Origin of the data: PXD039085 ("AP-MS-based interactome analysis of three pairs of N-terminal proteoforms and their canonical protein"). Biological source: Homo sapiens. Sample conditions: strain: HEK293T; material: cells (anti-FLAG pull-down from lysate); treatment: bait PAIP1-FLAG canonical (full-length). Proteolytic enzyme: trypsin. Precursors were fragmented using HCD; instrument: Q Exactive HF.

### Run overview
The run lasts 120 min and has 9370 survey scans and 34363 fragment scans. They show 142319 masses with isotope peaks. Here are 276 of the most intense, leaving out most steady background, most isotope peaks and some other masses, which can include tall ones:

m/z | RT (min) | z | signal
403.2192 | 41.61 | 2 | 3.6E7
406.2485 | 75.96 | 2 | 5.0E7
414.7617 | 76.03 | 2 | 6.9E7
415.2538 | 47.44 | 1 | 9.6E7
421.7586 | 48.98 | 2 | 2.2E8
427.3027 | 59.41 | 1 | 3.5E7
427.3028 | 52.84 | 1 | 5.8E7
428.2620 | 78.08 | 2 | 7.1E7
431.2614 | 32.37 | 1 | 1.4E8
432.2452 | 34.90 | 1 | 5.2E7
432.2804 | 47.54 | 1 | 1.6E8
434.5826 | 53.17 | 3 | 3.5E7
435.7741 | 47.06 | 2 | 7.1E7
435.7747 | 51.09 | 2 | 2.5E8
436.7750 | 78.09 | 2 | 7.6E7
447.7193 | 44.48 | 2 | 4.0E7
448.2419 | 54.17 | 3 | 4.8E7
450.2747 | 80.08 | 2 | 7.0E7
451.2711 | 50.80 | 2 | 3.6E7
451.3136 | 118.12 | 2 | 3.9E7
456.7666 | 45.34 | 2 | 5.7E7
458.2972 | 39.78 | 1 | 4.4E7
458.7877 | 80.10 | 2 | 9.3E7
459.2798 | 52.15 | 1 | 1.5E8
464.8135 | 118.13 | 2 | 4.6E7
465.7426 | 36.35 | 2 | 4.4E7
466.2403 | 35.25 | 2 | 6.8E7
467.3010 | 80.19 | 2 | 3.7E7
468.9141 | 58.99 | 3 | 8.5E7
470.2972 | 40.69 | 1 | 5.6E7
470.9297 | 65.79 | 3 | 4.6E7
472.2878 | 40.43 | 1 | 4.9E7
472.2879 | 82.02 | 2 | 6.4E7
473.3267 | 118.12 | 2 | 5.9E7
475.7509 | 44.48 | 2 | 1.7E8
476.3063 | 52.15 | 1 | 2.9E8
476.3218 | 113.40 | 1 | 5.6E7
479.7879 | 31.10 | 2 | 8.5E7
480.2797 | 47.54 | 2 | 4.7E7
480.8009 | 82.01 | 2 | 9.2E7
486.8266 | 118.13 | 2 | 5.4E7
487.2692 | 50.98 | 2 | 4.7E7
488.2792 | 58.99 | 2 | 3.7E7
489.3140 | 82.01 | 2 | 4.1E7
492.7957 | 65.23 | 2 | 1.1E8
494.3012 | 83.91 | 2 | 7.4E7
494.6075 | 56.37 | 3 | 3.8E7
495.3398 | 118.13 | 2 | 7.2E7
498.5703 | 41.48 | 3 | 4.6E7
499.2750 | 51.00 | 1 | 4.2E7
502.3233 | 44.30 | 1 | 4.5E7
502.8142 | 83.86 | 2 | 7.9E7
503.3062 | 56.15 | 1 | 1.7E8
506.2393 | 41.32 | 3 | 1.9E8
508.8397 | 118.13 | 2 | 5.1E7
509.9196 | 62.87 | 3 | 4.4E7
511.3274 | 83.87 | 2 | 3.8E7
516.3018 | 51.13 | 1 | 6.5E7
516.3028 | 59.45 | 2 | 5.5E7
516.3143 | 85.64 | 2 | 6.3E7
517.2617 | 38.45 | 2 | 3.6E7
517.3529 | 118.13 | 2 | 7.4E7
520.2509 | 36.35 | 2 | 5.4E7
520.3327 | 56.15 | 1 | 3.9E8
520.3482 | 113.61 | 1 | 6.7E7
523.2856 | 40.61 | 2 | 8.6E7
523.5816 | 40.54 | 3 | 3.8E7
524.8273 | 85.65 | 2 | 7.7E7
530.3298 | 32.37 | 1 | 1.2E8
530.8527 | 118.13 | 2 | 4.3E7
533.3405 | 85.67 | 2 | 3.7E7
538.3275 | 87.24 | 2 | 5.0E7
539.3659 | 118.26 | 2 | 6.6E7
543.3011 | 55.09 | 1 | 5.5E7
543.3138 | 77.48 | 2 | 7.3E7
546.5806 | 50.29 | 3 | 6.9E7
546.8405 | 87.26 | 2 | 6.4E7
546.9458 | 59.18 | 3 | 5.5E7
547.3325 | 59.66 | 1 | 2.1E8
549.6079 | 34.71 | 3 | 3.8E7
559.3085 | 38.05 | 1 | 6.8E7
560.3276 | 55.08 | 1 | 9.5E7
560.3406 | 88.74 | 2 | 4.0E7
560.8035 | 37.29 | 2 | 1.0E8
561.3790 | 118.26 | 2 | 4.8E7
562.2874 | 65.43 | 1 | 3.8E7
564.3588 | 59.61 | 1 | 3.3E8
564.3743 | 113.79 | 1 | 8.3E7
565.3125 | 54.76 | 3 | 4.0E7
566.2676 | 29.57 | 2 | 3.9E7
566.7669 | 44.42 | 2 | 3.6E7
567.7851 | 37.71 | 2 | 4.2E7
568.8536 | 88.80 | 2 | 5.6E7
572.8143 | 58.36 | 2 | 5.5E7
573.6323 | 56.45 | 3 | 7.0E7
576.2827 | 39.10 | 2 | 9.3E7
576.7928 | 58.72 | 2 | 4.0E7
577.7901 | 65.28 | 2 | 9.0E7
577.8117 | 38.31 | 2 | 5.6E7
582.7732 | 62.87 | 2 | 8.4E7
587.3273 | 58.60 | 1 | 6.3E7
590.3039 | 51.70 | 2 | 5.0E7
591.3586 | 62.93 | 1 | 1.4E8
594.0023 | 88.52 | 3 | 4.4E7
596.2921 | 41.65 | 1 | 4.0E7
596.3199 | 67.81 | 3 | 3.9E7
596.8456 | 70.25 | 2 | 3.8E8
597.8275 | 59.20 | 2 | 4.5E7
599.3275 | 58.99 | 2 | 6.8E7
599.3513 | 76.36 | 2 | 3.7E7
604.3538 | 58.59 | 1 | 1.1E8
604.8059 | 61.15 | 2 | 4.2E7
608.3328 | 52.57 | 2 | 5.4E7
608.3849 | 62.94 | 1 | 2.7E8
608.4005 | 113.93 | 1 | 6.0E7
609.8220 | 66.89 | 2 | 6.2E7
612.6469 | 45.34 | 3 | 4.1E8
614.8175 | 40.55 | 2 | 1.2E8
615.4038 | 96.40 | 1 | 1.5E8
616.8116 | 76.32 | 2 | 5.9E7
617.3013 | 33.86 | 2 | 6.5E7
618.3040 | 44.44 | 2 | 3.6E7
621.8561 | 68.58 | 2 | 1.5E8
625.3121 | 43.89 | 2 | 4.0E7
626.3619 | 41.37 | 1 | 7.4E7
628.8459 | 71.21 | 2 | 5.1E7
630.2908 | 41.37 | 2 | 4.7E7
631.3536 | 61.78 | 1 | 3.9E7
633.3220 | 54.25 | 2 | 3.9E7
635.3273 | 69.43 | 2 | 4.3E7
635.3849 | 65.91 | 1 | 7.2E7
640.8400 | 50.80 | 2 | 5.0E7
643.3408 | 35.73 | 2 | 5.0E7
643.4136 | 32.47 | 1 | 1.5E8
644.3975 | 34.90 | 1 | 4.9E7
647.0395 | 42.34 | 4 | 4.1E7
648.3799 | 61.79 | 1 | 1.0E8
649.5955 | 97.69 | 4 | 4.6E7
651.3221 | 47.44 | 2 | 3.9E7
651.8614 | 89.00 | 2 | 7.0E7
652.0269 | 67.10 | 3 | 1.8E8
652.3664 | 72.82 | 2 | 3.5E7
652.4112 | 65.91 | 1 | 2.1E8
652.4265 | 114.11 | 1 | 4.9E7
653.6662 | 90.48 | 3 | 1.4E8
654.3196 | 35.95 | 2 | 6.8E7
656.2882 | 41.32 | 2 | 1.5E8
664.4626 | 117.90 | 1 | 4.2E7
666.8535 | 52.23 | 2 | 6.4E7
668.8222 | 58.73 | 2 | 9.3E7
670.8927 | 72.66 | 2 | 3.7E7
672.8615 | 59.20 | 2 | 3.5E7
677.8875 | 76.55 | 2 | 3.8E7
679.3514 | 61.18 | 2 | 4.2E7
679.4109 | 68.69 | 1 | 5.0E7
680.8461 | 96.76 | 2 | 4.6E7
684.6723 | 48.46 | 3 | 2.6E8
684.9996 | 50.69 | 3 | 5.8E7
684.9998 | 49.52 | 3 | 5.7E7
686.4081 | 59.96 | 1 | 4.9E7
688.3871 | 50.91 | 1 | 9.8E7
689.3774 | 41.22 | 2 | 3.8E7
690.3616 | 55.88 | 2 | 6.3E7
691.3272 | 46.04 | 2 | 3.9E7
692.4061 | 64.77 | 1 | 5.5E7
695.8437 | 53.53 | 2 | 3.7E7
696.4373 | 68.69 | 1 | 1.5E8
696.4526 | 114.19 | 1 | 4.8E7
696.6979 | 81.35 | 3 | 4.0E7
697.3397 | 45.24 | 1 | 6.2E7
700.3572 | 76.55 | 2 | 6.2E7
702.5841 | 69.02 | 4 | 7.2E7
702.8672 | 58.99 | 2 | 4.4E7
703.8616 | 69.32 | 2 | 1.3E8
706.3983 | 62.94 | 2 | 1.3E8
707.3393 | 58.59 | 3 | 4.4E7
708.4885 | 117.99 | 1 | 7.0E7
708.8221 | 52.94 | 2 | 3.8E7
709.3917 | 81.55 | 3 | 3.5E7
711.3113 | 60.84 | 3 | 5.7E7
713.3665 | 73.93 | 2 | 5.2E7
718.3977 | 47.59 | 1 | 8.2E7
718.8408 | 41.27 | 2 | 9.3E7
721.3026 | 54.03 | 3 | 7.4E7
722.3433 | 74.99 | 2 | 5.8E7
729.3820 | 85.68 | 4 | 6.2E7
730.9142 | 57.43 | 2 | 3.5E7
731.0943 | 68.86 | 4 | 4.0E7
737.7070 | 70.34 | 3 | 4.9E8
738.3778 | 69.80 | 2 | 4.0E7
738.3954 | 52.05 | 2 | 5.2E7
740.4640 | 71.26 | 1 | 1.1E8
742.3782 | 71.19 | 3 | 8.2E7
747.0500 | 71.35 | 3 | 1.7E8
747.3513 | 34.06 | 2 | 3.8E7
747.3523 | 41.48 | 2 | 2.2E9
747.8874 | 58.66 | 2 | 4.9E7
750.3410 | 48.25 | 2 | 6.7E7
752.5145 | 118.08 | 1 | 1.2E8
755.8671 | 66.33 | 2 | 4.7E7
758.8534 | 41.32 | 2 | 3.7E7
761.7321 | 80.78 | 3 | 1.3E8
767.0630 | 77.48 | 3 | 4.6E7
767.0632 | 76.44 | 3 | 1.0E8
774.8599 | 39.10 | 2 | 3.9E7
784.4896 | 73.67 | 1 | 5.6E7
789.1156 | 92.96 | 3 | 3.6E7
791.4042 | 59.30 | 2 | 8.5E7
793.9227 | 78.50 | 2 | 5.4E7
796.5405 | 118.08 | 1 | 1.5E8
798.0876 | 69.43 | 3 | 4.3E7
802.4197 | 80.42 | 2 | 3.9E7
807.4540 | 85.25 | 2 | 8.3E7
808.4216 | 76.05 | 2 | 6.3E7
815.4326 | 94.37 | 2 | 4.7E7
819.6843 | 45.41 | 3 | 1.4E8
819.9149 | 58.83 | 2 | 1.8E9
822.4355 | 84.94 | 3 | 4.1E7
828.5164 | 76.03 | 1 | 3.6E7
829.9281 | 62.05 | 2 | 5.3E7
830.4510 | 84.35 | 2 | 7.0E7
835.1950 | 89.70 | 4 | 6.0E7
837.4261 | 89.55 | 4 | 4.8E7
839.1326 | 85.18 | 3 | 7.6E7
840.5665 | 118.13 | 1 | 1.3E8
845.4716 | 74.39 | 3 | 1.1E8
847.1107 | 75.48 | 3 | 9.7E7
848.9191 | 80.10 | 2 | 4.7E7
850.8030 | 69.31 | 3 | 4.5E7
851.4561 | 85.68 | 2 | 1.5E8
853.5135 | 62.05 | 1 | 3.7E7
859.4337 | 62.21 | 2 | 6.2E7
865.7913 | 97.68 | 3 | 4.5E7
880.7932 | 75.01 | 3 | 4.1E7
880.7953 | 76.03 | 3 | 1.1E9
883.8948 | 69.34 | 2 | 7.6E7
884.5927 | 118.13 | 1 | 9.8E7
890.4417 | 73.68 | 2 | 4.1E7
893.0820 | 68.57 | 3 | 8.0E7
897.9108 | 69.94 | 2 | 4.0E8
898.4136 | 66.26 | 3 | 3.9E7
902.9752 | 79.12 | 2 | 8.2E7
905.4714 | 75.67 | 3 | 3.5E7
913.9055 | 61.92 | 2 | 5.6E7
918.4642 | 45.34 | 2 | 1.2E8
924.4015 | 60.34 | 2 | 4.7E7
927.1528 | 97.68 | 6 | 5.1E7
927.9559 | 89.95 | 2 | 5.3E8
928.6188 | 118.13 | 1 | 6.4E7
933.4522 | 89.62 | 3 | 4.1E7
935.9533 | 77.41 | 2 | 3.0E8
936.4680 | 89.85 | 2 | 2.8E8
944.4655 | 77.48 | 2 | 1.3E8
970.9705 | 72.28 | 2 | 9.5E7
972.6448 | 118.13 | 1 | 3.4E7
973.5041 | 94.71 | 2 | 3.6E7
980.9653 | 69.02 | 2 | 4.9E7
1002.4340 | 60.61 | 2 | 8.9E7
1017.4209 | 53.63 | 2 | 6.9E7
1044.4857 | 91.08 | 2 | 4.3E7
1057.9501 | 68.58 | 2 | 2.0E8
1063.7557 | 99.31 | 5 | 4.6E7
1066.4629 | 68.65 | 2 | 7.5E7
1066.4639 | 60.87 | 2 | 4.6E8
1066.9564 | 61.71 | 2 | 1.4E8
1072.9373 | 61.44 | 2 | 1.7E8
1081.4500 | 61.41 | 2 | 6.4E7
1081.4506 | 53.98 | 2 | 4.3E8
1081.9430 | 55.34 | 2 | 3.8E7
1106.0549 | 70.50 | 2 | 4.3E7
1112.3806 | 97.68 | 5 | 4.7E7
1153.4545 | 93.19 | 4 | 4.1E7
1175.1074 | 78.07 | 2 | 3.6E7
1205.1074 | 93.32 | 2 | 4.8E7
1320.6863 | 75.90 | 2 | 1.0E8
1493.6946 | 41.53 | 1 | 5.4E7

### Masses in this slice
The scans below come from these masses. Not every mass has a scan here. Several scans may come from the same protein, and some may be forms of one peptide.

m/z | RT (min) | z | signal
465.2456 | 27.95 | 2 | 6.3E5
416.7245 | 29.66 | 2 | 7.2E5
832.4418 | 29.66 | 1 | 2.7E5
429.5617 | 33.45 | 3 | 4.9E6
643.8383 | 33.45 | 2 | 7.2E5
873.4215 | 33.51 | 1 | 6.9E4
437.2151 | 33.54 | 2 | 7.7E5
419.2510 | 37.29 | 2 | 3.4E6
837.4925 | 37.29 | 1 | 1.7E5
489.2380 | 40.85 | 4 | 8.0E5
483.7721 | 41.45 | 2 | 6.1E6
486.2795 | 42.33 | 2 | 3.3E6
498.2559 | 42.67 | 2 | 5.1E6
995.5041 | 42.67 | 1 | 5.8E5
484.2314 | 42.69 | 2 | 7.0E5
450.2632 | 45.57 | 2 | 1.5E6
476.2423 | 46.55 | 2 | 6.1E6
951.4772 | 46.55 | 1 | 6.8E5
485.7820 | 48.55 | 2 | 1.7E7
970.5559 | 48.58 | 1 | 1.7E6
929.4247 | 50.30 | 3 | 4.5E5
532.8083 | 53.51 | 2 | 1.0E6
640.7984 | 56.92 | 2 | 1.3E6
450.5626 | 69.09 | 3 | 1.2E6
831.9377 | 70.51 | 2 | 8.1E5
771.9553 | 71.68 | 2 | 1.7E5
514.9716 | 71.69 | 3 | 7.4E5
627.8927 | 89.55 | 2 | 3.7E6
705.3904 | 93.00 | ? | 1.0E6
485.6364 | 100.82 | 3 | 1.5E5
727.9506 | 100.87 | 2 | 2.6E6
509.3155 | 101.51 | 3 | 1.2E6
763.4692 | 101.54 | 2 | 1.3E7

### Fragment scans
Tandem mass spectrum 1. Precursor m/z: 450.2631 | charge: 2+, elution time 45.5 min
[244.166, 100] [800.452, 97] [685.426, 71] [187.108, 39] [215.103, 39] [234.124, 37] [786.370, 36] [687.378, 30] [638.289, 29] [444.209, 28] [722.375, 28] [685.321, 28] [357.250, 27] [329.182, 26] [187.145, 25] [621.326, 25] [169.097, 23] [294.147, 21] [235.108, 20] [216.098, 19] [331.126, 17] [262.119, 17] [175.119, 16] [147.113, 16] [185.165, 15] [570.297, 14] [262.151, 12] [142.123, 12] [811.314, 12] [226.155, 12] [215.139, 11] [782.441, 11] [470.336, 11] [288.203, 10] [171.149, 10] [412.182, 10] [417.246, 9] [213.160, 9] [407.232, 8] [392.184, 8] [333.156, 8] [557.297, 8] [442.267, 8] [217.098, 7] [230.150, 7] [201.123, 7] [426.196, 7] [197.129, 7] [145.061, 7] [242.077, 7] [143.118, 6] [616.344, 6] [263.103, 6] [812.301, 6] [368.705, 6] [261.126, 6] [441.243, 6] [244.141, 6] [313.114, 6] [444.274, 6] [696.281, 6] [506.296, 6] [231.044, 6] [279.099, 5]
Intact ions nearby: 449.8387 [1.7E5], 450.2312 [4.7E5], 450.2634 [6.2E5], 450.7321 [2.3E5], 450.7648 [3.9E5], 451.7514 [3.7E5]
Assignment: VDSQILPK
Match confidence: 99%
What each peak is: 147.113 y1, 187.108 a2, 215.103 b2, 226.155 y2-H2O, 244.166 y2, 313.114 int(DSQ-H2O), 329.182 int(SQI), 331.126 int(DSQ), 357.250 y3, 412.182 b4-H2O, 442.267 int(SQIL), 444.209 int(DSQI), 470.336 y4, 685.426 y6, 782.441 y7-H2O, 800.452 y7

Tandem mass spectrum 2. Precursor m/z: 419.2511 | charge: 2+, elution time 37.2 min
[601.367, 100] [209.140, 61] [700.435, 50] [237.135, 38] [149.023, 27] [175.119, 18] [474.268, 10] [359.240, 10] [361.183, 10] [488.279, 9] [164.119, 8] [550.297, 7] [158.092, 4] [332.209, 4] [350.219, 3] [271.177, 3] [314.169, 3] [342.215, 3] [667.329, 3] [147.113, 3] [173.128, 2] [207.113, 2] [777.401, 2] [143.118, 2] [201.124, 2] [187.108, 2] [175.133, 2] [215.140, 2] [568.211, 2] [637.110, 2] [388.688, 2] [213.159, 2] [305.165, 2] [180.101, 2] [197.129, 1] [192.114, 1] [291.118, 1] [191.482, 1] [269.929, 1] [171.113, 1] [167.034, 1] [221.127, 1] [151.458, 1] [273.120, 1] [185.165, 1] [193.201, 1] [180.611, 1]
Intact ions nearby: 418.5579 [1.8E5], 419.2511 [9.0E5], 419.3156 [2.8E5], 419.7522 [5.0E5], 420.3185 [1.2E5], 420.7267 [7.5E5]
Assignment: HVIEALR
Match confidence: 99%
What each peak is: 158.092 y1-NH3, 175.119 y1, 185.165 int(VI-CO), 209.140 a2, 213.159 int(VI), 237.135 b2, 271.177 y2-NH3, 314.169 int(IEA), 332.209 b3-H2O, 342.215 y3-NH3, 350.219 b3, 359.240 y3, 488.279 y4, 550.297 b5, 601.367 y5, 700.435 y6

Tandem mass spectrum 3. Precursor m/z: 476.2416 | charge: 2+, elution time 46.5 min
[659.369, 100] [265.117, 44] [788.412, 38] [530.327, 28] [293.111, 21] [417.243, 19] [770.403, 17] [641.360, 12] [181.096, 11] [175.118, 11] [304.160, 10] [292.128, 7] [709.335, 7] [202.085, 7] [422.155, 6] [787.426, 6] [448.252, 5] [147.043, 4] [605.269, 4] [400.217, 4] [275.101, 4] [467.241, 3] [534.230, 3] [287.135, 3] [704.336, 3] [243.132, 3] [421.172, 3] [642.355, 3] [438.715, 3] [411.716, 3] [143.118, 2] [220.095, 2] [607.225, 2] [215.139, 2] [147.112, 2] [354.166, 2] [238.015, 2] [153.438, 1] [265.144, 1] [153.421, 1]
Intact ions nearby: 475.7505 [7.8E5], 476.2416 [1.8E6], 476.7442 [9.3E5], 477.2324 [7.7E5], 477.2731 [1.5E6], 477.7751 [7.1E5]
Assignment: YEEIELR
Match confidence: 85%
Alternatives: YEEILER (confidence 10%)
The peaks leave doubt about the order of one residue pair.
What each peak is, assuming the first: 175.118 y1, 215.139 int(EI-CO), 243.132 int(EI), 265.117 a2, 275.101 b2-H2O, 293.111 b2, 400.217 y3-NH3, 417.243 y3, 422.155 b3, 530.327 y4, 641.360 y5-H2O, 659.369 y5, 770.403 y6-H2O, 788.412 y6

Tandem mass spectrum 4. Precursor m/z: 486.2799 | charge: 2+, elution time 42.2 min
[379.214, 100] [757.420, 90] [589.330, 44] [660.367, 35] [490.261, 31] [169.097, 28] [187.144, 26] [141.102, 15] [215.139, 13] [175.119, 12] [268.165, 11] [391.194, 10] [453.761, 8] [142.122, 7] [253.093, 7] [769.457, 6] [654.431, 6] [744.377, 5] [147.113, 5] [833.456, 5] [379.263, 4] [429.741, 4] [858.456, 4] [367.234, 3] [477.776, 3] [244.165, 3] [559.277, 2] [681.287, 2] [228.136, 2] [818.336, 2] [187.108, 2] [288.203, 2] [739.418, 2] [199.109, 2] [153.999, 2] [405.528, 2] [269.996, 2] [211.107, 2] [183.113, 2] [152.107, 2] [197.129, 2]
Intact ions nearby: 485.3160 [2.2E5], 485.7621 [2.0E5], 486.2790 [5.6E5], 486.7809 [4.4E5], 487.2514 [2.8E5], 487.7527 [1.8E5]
Assignment: ITPAVVSER
Match confidence: 99%
What each peak is: 141.102 int(PA-CO), 169.097 int(PA), 175.119 y1, 187.108 int(VS), 187.144 a2, 197.129 b2-H2O, 199.109 int(TP), 215.139 b2, 268.165 int(PAV), 367.234 int(PAVV), 379.214 y7^2+, 391.194 y3, 429.741 y8^2+, 490.261 y4, 589.330 y5, 660.367 y6, 757.420 y7

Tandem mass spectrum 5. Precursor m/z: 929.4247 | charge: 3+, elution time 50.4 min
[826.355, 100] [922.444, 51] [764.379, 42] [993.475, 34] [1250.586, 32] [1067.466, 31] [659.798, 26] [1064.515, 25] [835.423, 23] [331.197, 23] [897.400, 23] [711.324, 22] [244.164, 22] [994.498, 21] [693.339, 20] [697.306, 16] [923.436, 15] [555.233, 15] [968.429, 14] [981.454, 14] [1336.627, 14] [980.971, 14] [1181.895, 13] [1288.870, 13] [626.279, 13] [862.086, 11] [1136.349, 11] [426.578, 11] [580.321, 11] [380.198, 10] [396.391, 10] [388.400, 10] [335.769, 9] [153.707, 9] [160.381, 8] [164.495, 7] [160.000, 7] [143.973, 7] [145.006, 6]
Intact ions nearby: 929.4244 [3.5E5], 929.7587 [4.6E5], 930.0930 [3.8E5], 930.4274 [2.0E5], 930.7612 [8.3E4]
Assignment: APAEGEAAEPGSPTAAEGEAASAASSTSSPK
Match confidence: 99%
What each peak is: 244.164 y2, 331.197 y3, 555.233 b6, 626.279 b7, 693.339 y7, 697.306 b8, 764.379 y8, 826.355 b9, 835.423 y9, 922.444 y10, 923.436 precursor-H2O^3+, 980.971 y22^2+, 993.475 y11, 1064.515 y12, 1067.466 b12, 1250.586 y14, 1336.627 b15

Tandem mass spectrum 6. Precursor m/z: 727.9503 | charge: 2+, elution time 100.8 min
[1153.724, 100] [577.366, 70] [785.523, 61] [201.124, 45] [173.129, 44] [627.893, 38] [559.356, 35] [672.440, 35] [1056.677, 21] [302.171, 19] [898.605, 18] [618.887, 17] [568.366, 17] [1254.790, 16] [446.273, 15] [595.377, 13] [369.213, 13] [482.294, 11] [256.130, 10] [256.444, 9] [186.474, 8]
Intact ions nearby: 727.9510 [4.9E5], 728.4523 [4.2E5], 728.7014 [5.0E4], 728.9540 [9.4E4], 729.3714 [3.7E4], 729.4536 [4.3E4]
Assignment: SITPGTILIILTGR
Match confidence: 99%
What each peak is: 173.129 a2, 201.124 b2, 256.130 int(TPG), 302.171 b3, 369.213 int(ITPG), 446.273 y4, 482.294 int(PGTIL), 559.356 y5, 568.366 y11-H2O^2+, 577.366 y11^2+, 595.377 int(PGTILI), 618.887 y12-H2O^2+, 627.893 y12^2+, 672.440 y6, 785.523 y7, 898.605 y8, 1056.677 y10, 1153.724 y11, 1254.790 y12

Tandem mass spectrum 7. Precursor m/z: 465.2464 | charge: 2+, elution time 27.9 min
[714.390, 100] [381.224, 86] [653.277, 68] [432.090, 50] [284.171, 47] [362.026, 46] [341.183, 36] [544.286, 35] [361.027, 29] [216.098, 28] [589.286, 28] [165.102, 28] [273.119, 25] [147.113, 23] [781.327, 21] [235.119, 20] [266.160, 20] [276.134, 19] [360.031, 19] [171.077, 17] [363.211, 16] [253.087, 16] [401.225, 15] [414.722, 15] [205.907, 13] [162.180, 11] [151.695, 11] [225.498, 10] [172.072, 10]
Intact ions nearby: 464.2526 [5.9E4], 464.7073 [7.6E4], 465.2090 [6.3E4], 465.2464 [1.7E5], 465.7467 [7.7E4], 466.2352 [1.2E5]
Assignment: TNGIYPHK
Match confidence: 99%
What each peak is: 147.113 y1, 172.072 int(NG), 216.098 b2, 235.119 int(PH), 266.160 y2-H2O, 273.119 b3, 284.171 y2, 363.211 y3-H2O, 381.224 y3, 414.722 y7^2+, 544.286 y4, 714.390 y6

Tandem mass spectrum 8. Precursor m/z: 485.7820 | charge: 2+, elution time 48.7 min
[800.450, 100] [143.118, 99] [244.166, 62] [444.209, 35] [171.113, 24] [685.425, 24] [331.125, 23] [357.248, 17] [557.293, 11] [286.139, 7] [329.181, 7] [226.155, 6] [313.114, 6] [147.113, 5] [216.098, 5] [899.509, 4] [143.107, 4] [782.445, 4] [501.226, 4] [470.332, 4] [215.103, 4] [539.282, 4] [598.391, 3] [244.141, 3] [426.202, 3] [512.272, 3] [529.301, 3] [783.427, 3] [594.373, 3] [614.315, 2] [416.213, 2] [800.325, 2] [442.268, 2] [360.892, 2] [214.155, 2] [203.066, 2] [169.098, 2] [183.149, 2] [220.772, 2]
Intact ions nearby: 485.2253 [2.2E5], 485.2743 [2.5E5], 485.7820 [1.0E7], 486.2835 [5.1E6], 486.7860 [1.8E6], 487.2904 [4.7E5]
Compared with scan 1, the neutral mass is about 71.04 Da heavier. Shared peaks include that scan's y1, y2, y3, y4, y6 and y7. Shifted by that mass: that scan's b2 to 286.139 (b3 here).
Assignment: AVDSQILPK
Match confidence: 99%
What each peak is: 143.118 a2, 147.113 y1, 171.113 b2, 203.066 int(DS), 215.103 int(VD), 216.098 int(SQ), 226.155 y2-H2O, 244.166 y2, 286.139 b3, 313.114 int(DSQ-H2O), 329.181 int(SQI), 331.125 int(DSQ), 357.248 y3, 442.268 int(SQIL), 444.209 int(DSQI), 470.332 y4, 501.226 b5, 598.391 y5, 614.315 b6, 685.425 y6, 782.445 y7-H2O, 783.427 y7-NH3, 800.450 y7, 899.509 y8

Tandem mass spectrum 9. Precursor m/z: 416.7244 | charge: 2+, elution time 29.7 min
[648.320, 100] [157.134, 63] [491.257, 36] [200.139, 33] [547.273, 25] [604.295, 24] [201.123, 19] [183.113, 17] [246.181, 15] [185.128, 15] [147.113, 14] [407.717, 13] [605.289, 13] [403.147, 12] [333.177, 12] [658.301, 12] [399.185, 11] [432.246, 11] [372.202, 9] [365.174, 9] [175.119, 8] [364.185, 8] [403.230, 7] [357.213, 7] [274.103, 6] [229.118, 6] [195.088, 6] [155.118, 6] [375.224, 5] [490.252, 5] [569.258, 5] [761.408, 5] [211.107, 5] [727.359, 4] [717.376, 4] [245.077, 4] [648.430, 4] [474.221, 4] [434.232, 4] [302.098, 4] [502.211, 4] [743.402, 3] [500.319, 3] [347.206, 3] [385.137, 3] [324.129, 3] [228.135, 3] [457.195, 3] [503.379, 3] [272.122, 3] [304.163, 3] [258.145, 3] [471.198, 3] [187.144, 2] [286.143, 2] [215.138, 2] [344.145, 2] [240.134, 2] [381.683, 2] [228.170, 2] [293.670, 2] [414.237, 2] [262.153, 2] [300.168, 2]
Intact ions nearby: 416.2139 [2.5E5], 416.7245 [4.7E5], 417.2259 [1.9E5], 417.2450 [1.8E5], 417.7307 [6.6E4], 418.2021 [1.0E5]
Assignment: ALTGDEVK
Match confidence: 99%
What each peak is: 147.113 y1, 157.134 a2, 185.128 b2, 187.144 int(LT-CO), 201.123 int(EV-CO), 211.107 int(EV-H2O), 215.138 int(LT), 228.170 y2-H2O, 229.118 int(EV), 245.077 int(DE), 246.181 y2, 274.103 int(TGD), 302.098 int(GDE), 344.145 int(DEV), 357.213 y3-H2O, 372.202 y7-H2O^2+, 375.224 y3, 403.147 int(TGDE), 407.717 precursor-H2O^2+, 490.252 y4, 547.273 y5, 569.258 b6-H2O, 648.320 y6, 761.408 y7

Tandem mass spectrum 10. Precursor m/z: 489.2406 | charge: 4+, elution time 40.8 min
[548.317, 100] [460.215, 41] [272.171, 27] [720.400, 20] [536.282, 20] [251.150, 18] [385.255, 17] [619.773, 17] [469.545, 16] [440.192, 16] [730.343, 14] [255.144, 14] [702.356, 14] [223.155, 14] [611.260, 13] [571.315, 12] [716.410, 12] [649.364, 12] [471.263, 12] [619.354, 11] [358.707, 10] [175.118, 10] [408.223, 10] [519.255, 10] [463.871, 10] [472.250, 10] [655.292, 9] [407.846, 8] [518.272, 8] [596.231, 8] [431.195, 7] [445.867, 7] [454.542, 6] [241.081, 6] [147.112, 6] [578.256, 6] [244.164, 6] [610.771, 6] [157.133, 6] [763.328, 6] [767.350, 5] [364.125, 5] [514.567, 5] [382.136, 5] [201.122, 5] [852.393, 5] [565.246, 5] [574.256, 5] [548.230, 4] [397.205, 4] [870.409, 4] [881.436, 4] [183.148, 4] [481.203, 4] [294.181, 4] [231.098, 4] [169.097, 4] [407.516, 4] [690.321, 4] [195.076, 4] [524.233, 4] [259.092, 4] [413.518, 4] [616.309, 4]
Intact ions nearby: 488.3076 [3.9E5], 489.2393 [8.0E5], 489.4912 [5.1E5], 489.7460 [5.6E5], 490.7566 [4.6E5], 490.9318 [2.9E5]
Assignment: HLDDDEDRKNPAYIPR
Match confidence: 99%
What each peak is: 169.097 int(PA), 175.118 y1, 223.155 a2, 251.150 b2, 255.144 y2-NH3, 272.171 y2, 358.707 y6^2+, 385.255 y3, 413.518 b10^3+, 445.867 b11^3+, 469.545 b12^3+, 471.263 y8-NH3^2+, 481.203 b4, 548.317 y4, 596.231 b5, 610.771 b10-H2O^2+, 611.260 b10-NH3^2+, 619.354 y5, 619.773 b10^2+, 716.410 y6, 852.393 y14^2+

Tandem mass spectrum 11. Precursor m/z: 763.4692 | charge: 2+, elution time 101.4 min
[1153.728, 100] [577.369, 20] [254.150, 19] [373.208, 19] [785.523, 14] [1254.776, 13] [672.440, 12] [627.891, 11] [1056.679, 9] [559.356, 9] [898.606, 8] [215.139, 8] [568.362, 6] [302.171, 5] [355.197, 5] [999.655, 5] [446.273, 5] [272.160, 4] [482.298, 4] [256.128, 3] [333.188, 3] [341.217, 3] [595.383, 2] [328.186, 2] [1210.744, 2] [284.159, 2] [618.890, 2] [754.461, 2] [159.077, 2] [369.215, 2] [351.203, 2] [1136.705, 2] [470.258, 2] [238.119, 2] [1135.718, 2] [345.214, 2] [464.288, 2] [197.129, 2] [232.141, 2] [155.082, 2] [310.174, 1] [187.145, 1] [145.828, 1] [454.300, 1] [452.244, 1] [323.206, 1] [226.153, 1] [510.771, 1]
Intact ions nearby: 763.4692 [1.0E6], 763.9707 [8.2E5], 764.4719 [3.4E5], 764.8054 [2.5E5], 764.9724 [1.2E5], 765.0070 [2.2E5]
Compared with scan 6, the neutral mass is about 71.04 Da heavier. Shared peaks include scan 6's y6, y7, y8, y10, y11, y11^2+, y12 and y12^2+. Moved by the same mass: scan 6's b2 to 272.160 (b3 here), b3 to 373.208 (b4 here).
Assignment: ASITPGTILIILTGR
Match confidence: 99%
What each peak is: 155.082 int(PG), 159.077 b2, 187.145 int(IT-CO), 197.129 int(IT-H2O), 215.139 int(IT), 232.141 y2, 238.119 int(TPG-H2O), 254.150 b3-H2O, 256.128 int(TPG), 272.160 b3, 284.159 int(SIT-H2O), 302.171 int(SIT), 333.188 y3, 345.214 a4, 355.197 b4-H2O, 369.215 int(ITPG), 373.208 b4, 446.273 y4, 470.258 b5, 482.298 int(PGTIL), 559.356 y5, 568.362 y11-H2O^2+, 577.369 y11^2+, 595.383 int(PGTILI), 618.890 y12-H2O^2+, 627.891 y12^2+, 672.440 y6, 754.461 precursor-H2O^2+, 785.523 y7, 898.606 y8, 999.655 y9, 1056.679 y10, 1135.718 y11-H2O, 1136.705 y11-NH3, 1153.728 y11, 1254.776 y12

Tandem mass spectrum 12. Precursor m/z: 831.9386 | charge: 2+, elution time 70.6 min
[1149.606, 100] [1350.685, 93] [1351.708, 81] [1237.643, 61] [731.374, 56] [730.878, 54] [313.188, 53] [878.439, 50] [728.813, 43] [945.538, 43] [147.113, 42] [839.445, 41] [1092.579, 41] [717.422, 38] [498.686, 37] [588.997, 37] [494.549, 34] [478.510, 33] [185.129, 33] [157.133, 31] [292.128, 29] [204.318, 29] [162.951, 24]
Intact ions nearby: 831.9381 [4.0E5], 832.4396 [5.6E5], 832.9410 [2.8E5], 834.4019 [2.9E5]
Assignment: LAQNSGFDLQETLVK
Match confidence: 99%
What each peak is: 147.113 y1, 157.133 a2, 185.129 b2, 292.128 int(SGF), 313.188 b3, 717.422 y6, 730.878 y13-H2O^2+, 731.374 y13-NH3^2+, 945.538 y8, 1092.579 y9, 1149.606 y10, 1350.685 y12

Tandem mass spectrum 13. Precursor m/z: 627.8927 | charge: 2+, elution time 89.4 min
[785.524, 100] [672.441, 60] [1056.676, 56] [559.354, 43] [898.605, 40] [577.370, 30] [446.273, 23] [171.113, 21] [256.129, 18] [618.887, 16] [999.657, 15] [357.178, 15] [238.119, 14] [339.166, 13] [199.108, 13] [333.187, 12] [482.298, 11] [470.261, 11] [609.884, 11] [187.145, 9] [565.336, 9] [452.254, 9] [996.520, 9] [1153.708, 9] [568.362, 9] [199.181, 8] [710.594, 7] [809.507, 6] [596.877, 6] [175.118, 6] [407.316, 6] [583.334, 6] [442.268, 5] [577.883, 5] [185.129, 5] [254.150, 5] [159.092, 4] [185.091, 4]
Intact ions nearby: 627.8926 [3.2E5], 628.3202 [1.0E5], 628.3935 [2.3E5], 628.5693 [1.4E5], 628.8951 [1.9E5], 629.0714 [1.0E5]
Compared with scan 6, the neutral mass is about 200.12 Da lighter. The peaks in common include that scan's y4, y5, y6, y7, y8, y10 and y11^2+.
Assignment: TPGTILIILTGR
Match confidence: 99%
What each peak is: 171.113 a2, 175.118 y1, 199.108 b2, 238.119 b3-H2O, 256.129 b3, 333.187 y3, 339.166 b4-H2O, 357.178 b4, 442.268 a5, 446.273 y4, 452.254 b5-H2O, 470.261 b5, 482.298 int(PGTIL), 559.354 y5, 565.336 b6-H2O, 568.362 y11-H2O^2+, 577.370 y11^2+, 583.334 b6, 618.887 precursor-H2O^2+, 672.441 y6, 785.524 y7, 809.507 b8, 898.605 y8, 999.657 y9, 1056.676 y10

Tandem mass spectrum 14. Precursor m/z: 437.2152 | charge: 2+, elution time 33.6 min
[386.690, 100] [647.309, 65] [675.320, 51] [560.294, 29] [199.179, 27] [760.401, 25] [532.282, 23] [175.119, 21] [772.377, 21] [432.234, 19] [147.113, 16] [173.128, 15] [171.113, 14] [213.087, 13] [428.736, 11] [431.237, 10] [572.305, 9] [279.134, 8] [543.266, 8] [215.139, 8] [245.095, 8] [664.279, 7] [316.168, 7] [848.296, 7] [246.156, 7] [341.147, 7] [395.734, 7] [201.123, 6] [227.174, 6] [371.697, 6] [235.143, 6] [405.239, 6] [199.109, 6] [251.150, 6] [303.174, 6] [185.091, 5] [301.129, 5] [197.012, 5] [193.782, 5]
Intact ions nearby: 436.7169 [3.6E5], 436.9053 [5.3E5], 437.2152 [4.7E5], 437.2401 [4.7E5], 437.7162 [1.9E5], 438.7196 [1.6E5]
Assignment: TPDQWAR
Match confidence: 99%
What each peak is: 171.113 a2, 175.119 y1, 185.091 int(PD-CO), 199.109 b2, 213.087 int(PD), 246.156 y2, 341.147 int(PDQ), 386.690 y6^2+, 432.234 y3, 543.266 y4-NH3, 560.294 y4, 675.320 y5, 772.377 y6

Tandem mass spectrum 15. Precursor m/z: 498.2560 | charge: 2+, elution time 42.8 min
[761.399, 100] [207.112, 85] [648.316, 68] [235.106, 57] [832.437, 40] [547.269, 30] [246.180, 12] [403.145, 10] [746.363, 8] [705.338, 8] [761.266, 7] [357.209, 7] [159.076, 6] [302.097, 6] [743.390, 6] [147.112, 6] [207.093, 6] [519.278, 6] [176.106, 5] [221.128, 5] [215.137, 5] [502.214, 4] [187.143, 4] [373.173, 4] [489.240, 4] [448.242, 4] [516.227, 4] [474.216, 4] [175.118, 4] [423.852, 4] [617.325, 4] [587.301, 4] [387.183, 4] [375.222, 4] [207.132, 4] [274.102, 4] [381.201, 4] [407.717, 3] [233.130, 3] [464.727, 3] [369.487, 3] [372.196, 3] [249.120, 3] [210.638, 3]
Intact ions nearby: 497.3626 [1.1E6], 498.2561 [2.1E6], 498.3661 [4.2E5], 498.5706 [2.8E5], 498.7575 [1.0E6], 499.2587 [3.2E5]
Relative to scan 9, this peptide measures about 163.06 Da heavier. Shared peaks include scan 9's y1, y2, y3, y5, y6 and y7.
Assignment: YALTGDEVK
Match confidence: 99%
What each peak is: 147.112 y1, 159.076 int(TG), 187.143 int(LT-CO), 207.112 a2, 215.137 int(LT), 235.106 b2, 246.180 y2, 274.102 int(TGD), 302.097 int(GDE), 357.209 y3-H2O, 372.196 y7-H2O^2+, 375.222 y3, 381.201 y7^2+, 387.183 int(LTGD), 403.145 int(TGDE), 407.717 y8-H2O^2+, 547.269 y5, 648.316 y6, 743.390 y7-H2O, 761.399 y7, 832.437 y8

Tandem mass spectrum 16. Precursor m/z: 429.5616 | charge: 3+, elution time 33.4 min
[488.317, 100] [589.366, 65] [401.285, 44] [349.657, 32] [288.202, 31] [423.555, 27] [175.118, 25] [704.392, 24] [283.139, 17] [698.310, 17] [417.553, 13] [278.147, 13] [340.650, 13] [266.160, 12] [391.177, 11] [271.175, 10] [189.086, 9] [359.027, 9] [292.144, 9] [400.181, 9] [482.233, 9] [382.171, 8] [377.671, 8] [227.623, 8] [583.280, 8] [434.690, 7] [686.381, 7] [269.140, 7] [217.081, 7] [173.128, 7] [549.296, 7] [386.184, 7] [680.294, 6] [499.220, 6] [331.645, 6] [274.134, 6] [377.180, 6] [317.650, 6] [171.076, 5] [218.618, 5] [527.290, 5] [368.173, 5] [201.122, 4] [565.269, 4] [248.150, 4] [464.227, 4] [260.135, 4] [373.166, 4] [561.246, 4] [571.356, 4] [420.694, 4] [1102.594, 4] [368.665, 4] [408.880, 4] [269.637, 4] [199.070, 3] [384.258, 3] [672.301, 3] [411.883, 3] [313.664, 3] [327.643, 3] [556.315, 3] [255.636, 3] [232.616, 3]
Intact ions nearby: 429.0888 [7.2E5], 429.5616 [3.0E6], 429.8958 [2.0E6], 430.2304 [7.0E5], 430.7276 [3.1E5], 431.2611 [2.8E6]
Assignment: HKSETDTSLIR
Match confidence: 99%
What each peak is: 171.076 int(TS-H2O), 173.128 int(SL-CO), 175.118 y1, 189.086 int(TS), 199.070 int(SE-H2O), 201.122 int(SL), 217.081 int(SE), 232.616 b4-H2O^2+, 248.150 b2-H2O, 266.160 b2, 271.175 y2-NH3, 283.139 b5-H2O^2+, 288.202 y2, 292.144 b5^2+, 340.650 b6-H2O^2+, 349.657 b6^2+, 384.258 y3-NH3, 391.177 b7-H2O^2+, 400.181 b7^2+, 401.285 y3, 423.555 precursor-H2O^3+, 434.690 b8-H2O^2+, 464.227 b4-H2O, 482.233 b4, 488.317 y4, 565.269 b5-H2O, 571.356 y5-H2O, 583.280 b5, 589.366 y5, 680.294 b6-H2O, 686.381 y6-H2O, 698.310 b6, 704.392 y6

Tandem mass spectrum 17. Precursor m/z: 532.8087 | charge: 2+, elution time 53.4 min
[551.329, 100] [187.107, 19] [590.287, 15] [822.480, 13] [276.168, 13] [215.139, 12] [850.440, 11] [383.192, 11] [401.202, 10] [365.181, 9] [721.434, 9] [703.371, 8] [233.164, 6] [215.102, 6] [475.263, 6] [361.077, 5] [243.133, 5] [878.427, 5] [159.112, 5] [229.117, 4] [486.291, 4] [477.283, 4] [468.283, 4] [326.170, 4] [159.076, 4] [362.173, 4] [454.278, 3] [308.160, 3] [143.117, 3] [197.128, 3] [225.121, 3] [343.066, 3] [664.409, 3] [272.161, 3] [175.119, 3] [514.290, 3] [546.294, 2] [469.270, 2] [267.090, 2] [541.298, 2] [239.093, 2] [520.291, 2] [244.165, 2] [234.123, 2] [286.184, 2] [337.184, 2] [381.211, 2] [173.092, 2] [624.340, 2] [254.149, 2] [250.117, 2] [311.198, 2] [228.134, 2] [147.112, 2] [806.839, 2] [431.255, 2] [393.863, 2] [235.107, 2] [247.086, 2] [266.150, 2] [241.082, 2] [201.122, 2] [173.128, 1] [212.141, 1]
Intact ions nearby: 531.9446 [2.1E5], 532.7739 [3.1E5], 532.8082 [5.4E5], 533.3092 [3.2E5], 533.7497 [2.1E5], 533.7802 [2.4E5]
Assignment: VDSVLFKTR
Match confidence: 90%
What each peak is: 175.119 y1, 187.107 a2, 215.102 b2, 276.168 y2, 383.192 b4-H2O, 401.202 b4, 486.291 a5, 514.290 b5, 551.329 y4, 664.409 y5
Probably mixed in: DVFIDSGGVR/2 at m/z 532.77, with 362.173 b3, 475.263 y5, 590.287 y6, 703.371 y7, 850.440 y8

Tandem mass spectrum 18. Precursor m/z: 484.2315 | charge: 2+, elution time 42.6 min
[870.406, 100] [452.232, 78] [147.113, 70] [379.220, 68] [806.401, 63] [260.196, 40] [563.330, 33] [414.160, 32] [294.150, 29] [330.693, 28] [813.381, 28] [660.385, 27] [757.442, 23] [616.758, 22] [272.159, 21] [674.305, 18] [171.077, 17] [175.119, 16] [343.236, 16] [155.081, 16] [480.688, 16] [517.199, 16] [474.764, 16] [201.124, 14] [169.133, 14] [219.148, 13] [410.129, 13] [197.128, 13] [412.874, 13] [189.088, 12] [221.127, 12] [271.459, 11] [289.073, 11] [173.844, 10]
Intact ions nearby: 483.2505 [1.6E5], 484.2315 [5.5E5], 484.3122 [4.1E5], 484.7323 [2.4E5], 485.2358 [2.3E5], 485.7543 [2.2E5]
Assignment: PGGSDFLM[Oxidation]K
Match confidence: 99%
What each peak is: 147.113 y1, 155.081 b2, 294.150 y2, 343.236 y3-CH4SO, 414.160 b5, 452.232 precursor-CH4SO^2+, 674.305 b7, 806.401 y8-CH4SO, 813.381 y7, 870.406 y8

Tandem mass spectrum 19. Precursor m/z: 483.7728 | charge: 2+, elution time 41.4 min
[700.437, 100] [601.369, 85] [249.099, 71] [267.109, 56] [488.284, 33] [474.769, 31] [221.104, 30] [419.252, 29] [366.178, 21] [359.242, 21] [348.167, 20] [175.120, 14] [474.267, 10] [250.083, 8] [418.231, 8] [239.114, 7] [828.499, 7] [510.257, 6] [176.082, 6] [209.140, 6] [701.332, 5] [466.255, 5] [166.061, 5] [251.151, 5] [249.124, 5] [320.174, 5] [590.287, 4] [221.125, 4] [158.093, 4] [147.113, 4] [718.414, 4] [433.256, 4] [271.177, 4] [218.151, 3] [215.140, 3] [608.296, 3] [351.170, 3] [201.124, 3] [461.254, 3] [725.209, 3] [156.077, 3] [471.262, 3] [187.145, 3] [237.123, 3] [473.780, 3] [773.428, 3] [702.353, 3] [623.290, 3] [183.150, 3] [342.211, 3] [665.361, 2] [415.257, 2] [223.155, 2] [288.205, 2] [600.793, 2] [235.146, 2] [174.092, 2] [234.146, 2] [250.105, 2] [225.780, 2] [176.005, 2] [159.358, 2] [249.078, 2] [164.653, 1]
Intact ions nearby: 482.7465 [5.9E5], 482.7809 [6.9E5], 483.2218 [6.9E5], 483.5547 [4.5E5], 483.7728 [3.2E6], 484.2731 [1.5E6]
Relative to scan 2, the neutral mass is about 129.04 Da heavier. The peaks in common include that scan's y1, y3, y4, y5 and y6. Shifted by that mass: scan 2's b2 to 366.178 (b3 here).
Assignment: EHVIEALR
Match confidence: 99%
What each peak is: 158.093 y1-NH3, 175.120 y1, 239.114 a2, 249.099 b2-H2O, 267.109 b2, 271.177 y2-NH3, 288.205 y2, 342.211 y3-NH3, 348.167 b3-H2O, 359.242 y3, 366.178 b3, 419.252 y7^2+, 461.254 b4-H2O, 471.262 y4-NH3, 474.769 precursor-H2O^2+, 488.284 y4, 601.369 y5, 700.437 y6

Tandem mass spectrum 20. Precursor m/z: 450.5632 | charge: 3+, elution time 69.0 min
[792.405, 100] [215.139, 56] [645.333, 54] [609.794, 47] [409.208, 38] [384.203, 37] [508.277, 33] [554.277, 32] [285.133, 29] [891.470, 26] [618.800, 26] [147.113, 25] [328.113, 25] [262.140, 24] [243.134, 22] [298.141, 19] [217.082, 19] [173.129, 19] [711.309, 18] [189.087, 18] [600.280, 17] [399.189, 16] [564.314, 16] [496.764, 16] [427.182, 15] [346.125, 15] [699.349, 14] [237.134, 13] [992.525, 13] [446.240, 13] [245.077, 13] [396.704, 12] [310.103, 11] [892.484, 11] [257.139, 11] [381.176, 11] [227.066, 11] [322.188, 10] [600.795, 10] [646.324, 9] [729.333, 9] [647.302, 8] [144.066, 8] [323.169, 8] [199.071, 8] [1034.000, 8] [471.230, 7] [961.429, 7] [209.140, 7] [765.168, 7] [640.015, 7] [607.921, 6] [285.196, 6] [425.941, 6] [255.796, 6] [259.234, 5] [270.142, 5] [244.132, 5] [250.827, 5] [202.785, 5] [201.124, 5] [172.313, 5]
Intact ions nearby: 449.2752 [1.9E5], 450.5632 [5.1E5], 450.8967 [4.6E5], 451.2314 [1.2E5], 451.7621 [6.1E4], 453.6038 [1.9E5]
Assignment: IEDTVFHVFDK
Match confidence: 99%
What each peak is: 147.113 y1, 173.129 int(TV-CO), 189.087 int(DT-CO), 199.071 int(DT-H2O), 201.124 int(TV), 209.140 int(HV-CO), 215.139 a2, 217.082 int(DT), 227.066 int(ED-H2O), 237.134 int(HV), 243.134 b2, 244.132 y2-H2O, 245.077 int(ED), 257.139 int(FH-CO), 262.140 y2, 285.133 int(FH), 323.169 y5^2+, 328.113 int(EDT-H2O), 346.125 int(EDT), 384.203 int(VFH), 396.704 y6^2+, 409.208 y3, 446.240 y7^2+, 496.764 y8^2+, 508.277 y4, 554.277 y9^2+, 609.794 y10-H2O^2+, 618.800 y10^2+, 645.333 y5, 792.405 y6, 891.470 y7, 992.525 y8

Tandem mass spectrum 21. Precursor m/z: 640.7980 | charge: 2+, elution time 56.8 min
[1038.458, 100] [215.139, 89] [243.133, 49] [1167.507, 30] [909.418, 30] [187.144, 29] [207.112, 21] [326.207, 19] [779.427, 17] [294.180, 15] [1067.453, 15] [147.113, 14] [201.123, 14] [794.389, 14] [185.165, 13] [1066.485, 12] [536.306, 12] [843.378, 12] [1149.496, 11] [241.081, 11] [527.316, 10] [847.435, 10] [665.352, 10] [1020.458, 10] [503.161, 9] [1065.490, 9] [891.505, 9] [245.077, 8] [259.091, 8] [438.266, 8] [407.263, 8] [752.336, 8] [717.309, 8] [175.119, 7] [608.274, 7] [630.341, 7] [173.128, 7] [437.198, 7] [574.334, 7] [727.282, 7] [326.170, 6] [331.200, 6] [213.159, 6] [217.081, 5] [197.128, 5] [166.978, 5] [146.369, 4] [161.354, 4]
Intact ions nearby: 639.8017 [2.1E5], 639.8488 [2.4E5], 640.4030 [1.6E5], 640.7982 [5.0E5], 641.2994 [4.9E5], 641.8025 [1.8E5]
Assignment: LEEDEEELFK
Match confidence: 99%
What each peak is: 147.113 y1, 215.139 a2, 217.081 int(ED-CO), 241.081 int(EE-H2O), 243.133 b2, 245.077 int(ED), 259.091 int(EE), 294.180 y2, 407.263 y3, 503.161 int(EEDE), 536.306 y4, 665.352 y5, 727.282 b6-H2O, 794.389 y6, 909.418 y7, 1020.458 y8-H2O, 1038.458 y8, 1149.496 y9-H2O, 1167.507 y9

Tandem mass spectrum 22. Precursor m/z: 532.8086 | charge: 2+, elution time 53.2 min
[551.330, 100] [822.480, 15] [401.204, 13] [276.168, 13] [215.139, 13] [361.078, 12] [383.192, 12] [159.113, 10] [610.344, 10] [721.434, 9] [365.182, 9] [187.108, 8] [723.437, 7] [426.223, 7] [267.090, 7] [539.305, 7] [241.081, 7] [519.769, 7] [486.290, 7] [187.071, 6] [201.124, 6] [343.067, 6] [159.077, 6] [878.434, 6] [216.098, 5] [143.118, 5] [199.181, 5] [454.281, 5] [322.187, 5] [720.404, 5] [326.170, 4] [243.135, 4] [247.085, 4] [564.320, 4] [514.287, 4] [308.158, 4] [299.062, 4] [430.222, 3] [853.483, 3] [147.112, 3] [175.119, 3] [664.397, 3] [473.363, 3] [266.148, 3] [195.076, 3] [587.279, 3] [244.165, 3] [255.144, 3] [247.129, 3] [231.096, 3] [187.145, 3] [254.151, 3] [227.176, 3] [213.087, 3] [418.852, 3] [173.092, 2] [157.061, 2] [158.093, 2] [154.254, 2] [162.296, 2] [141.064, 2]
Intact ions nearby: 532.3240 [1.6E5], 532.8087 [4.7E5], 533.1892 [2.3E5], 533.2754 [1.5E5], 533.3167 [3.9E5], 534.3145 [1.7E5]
The same precursor as scan 17 and at about the same time. The peaks in common include that scan's b4, b5, y1, y2 and y4.
Assignment: VDSVLFKTR
Match confidence: 80%
What each peak is: 158.093 y1-NH3, 175.119 y1, 187.108 a2, 276.168 y2, 383.192 b4-H2O, 401.204 b4, 486.290 a5, 514.287 b5, 551.330 y4

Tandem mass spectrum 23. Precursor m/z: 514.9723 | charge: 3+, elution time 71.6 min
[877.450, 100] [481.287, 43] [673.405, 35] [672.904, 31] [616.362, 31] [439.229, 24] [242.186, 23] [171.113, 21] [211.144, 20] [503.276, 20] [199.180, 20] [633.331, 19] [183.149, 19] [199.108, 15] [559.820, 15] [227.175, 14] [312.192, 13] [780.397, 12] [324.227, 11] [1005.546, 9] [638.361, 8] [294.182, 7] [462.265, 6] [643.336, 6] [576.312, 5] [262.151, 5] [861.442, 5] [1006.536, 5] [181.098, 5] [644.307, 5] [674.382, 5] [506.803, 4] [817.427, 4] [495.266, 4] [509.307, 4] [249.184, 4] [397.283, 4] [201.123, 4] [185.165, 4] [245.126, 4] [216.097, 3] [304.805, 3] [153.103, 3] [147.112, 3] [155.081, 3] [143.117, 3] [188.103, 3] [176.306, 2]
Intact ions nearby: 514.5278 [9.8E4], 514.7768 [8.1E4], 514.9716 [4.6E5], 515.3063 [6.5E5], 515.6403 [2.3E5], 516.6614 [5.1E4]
Assignment: TPLILKPFGNSISR
Match confidence: 99%
What each peak is: 171.113 a2, 181.098 b2-H2O, 183.149 int(PL-CO), 199.108 b2, 199.180 int(LI-CO), 201.123 int(SI), 211.144 int(PL), 227.175 int(LI), 242.186 int(LK), 245.126 y2-NH3, 262.151 y2, 294.182 b3-H2O, 312.192 b3, 324.227 int(PLI), 439.229 y8^2+, 462.265 y4, 481.287 y13^3+, 503.276 y9^2+, 559.820 y10^2+, 576.312 y5, 616.362 y11^2+, 633.331 y6, 672.904 y12^2+, 673.405 y12^2+ M+1, 780.397 y7, 877.450 y8, 1005.546 y9

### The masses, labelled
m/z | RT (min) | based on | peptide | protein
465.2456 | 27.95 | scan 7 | TNGIYPHK | RPL6
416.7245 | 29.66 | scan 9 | ALTGDEVK | RPS4X (or a close relative)
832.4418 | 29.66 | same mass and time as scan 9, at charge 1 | ALTGDEVK | RPS4X (or a close relative)
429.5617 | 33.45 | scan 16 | HKSETDTSLIR | CCT6A
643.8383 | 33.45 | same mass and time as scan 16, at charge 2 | HKSETDTSLIR | CCT6A
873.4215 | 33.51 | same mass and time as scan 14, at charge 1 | TPDQWAR | BOLA2
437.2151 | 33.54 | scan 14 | TPDQWAR | BOLA2
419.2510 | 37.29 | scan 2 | HVIEALR | RPL10 (or a close relative)
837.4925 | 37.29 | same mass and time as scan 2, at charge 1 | HVIEALR | RPL10 (or a close relative)
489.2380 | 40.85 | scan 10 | HLDDDEDRKNPAYIPR | CASC3
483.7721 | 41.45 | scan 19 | EHVIEALR | RPL10 (or a close relative)
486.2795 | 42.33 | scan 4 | ITPAVVSER | RPS25
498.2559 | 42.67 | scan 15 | YALTGDEVK | RPS4X (or a close relative)
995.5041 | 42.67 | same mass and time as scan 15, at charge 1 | YALTGDEVK | RPS4X (or a close relative)
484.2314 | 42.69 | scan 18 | PGGSDFLM[Oxidation]K | ENSA
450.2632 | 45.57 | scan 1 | VDSQILPK | RPL6
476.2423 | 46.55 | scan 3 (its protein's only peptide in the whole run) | YEEIELR | NMNAT2 (rests on one peptide)
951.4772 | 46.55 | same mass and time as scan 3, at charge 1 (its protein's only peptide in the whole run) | YEEIELR | NMNAT2 (rests on one peptide)
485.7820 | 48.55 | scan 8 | AVDSQILPK | RPL6
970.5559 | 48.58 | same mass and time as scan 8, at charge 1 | AVDSQILPK | RPL6
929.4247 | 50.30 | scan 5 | APAEGEAAEPGSPTAAEGEAASAASSTSSPK | MARCKS
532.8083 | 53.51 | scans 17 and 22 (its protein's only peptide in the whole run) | VDSVLFKTR | EXTL3 (rests on one peptide)
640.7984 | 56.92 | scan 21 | LEEDEEELFK | RANBP1
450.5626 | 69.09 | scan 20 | IEDTVFHVFDK | DIS3
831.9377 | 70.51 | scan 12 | LAQNSGFDLQETLVK | CCT6A
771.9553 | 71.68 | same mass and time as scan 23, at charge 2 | TPLILKPFGNSISR | LBR
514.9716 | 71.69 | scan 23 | TPLILKPFGNSISR | LBR
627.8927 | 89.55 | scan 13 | TPGTILIILTGR | RPL6
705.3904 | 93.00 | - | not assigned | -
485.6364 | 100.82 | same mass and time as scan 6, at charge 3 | SITPGTILIILTGR | RPL6
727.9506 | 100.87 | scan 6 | SITPGTILIILTGR | RPL6
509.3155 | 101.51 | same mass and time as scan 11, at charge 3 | ASITPGTILIILTGR | RPL6
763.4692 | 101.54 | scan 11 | ASITPGTILIILTGR | RPL6

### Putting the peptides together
- Scans 1, 6, 7, 8, 11 and 13: 6 peptides of Large ribosomal subunit protein eL6 (RPL6, Q02878). These scans cover residues 142-156, 252-260 and 278-285 of its 288 residues.
- Scans 2 and 19: 2 peptides of Large ribosomal subunit protein uL16 (RPL10, P27635). These scans cover residues 146-153 of its 214 residues. Each could also come from a close relative.
- Scans 9 and 15: 2 peptides of Small ribosomal subunit protein eS4, X isoform (RPS4X, P62701). These scans cover residues 54-62 of its 263 residues. Each could also come from a close relative.
- Scans 12 and 16: 2 peptides of T-complex protein 1 subunit zeta (CCT6A, P40227). These scans cover residues 198-208 and 451-465 of its 531 residues.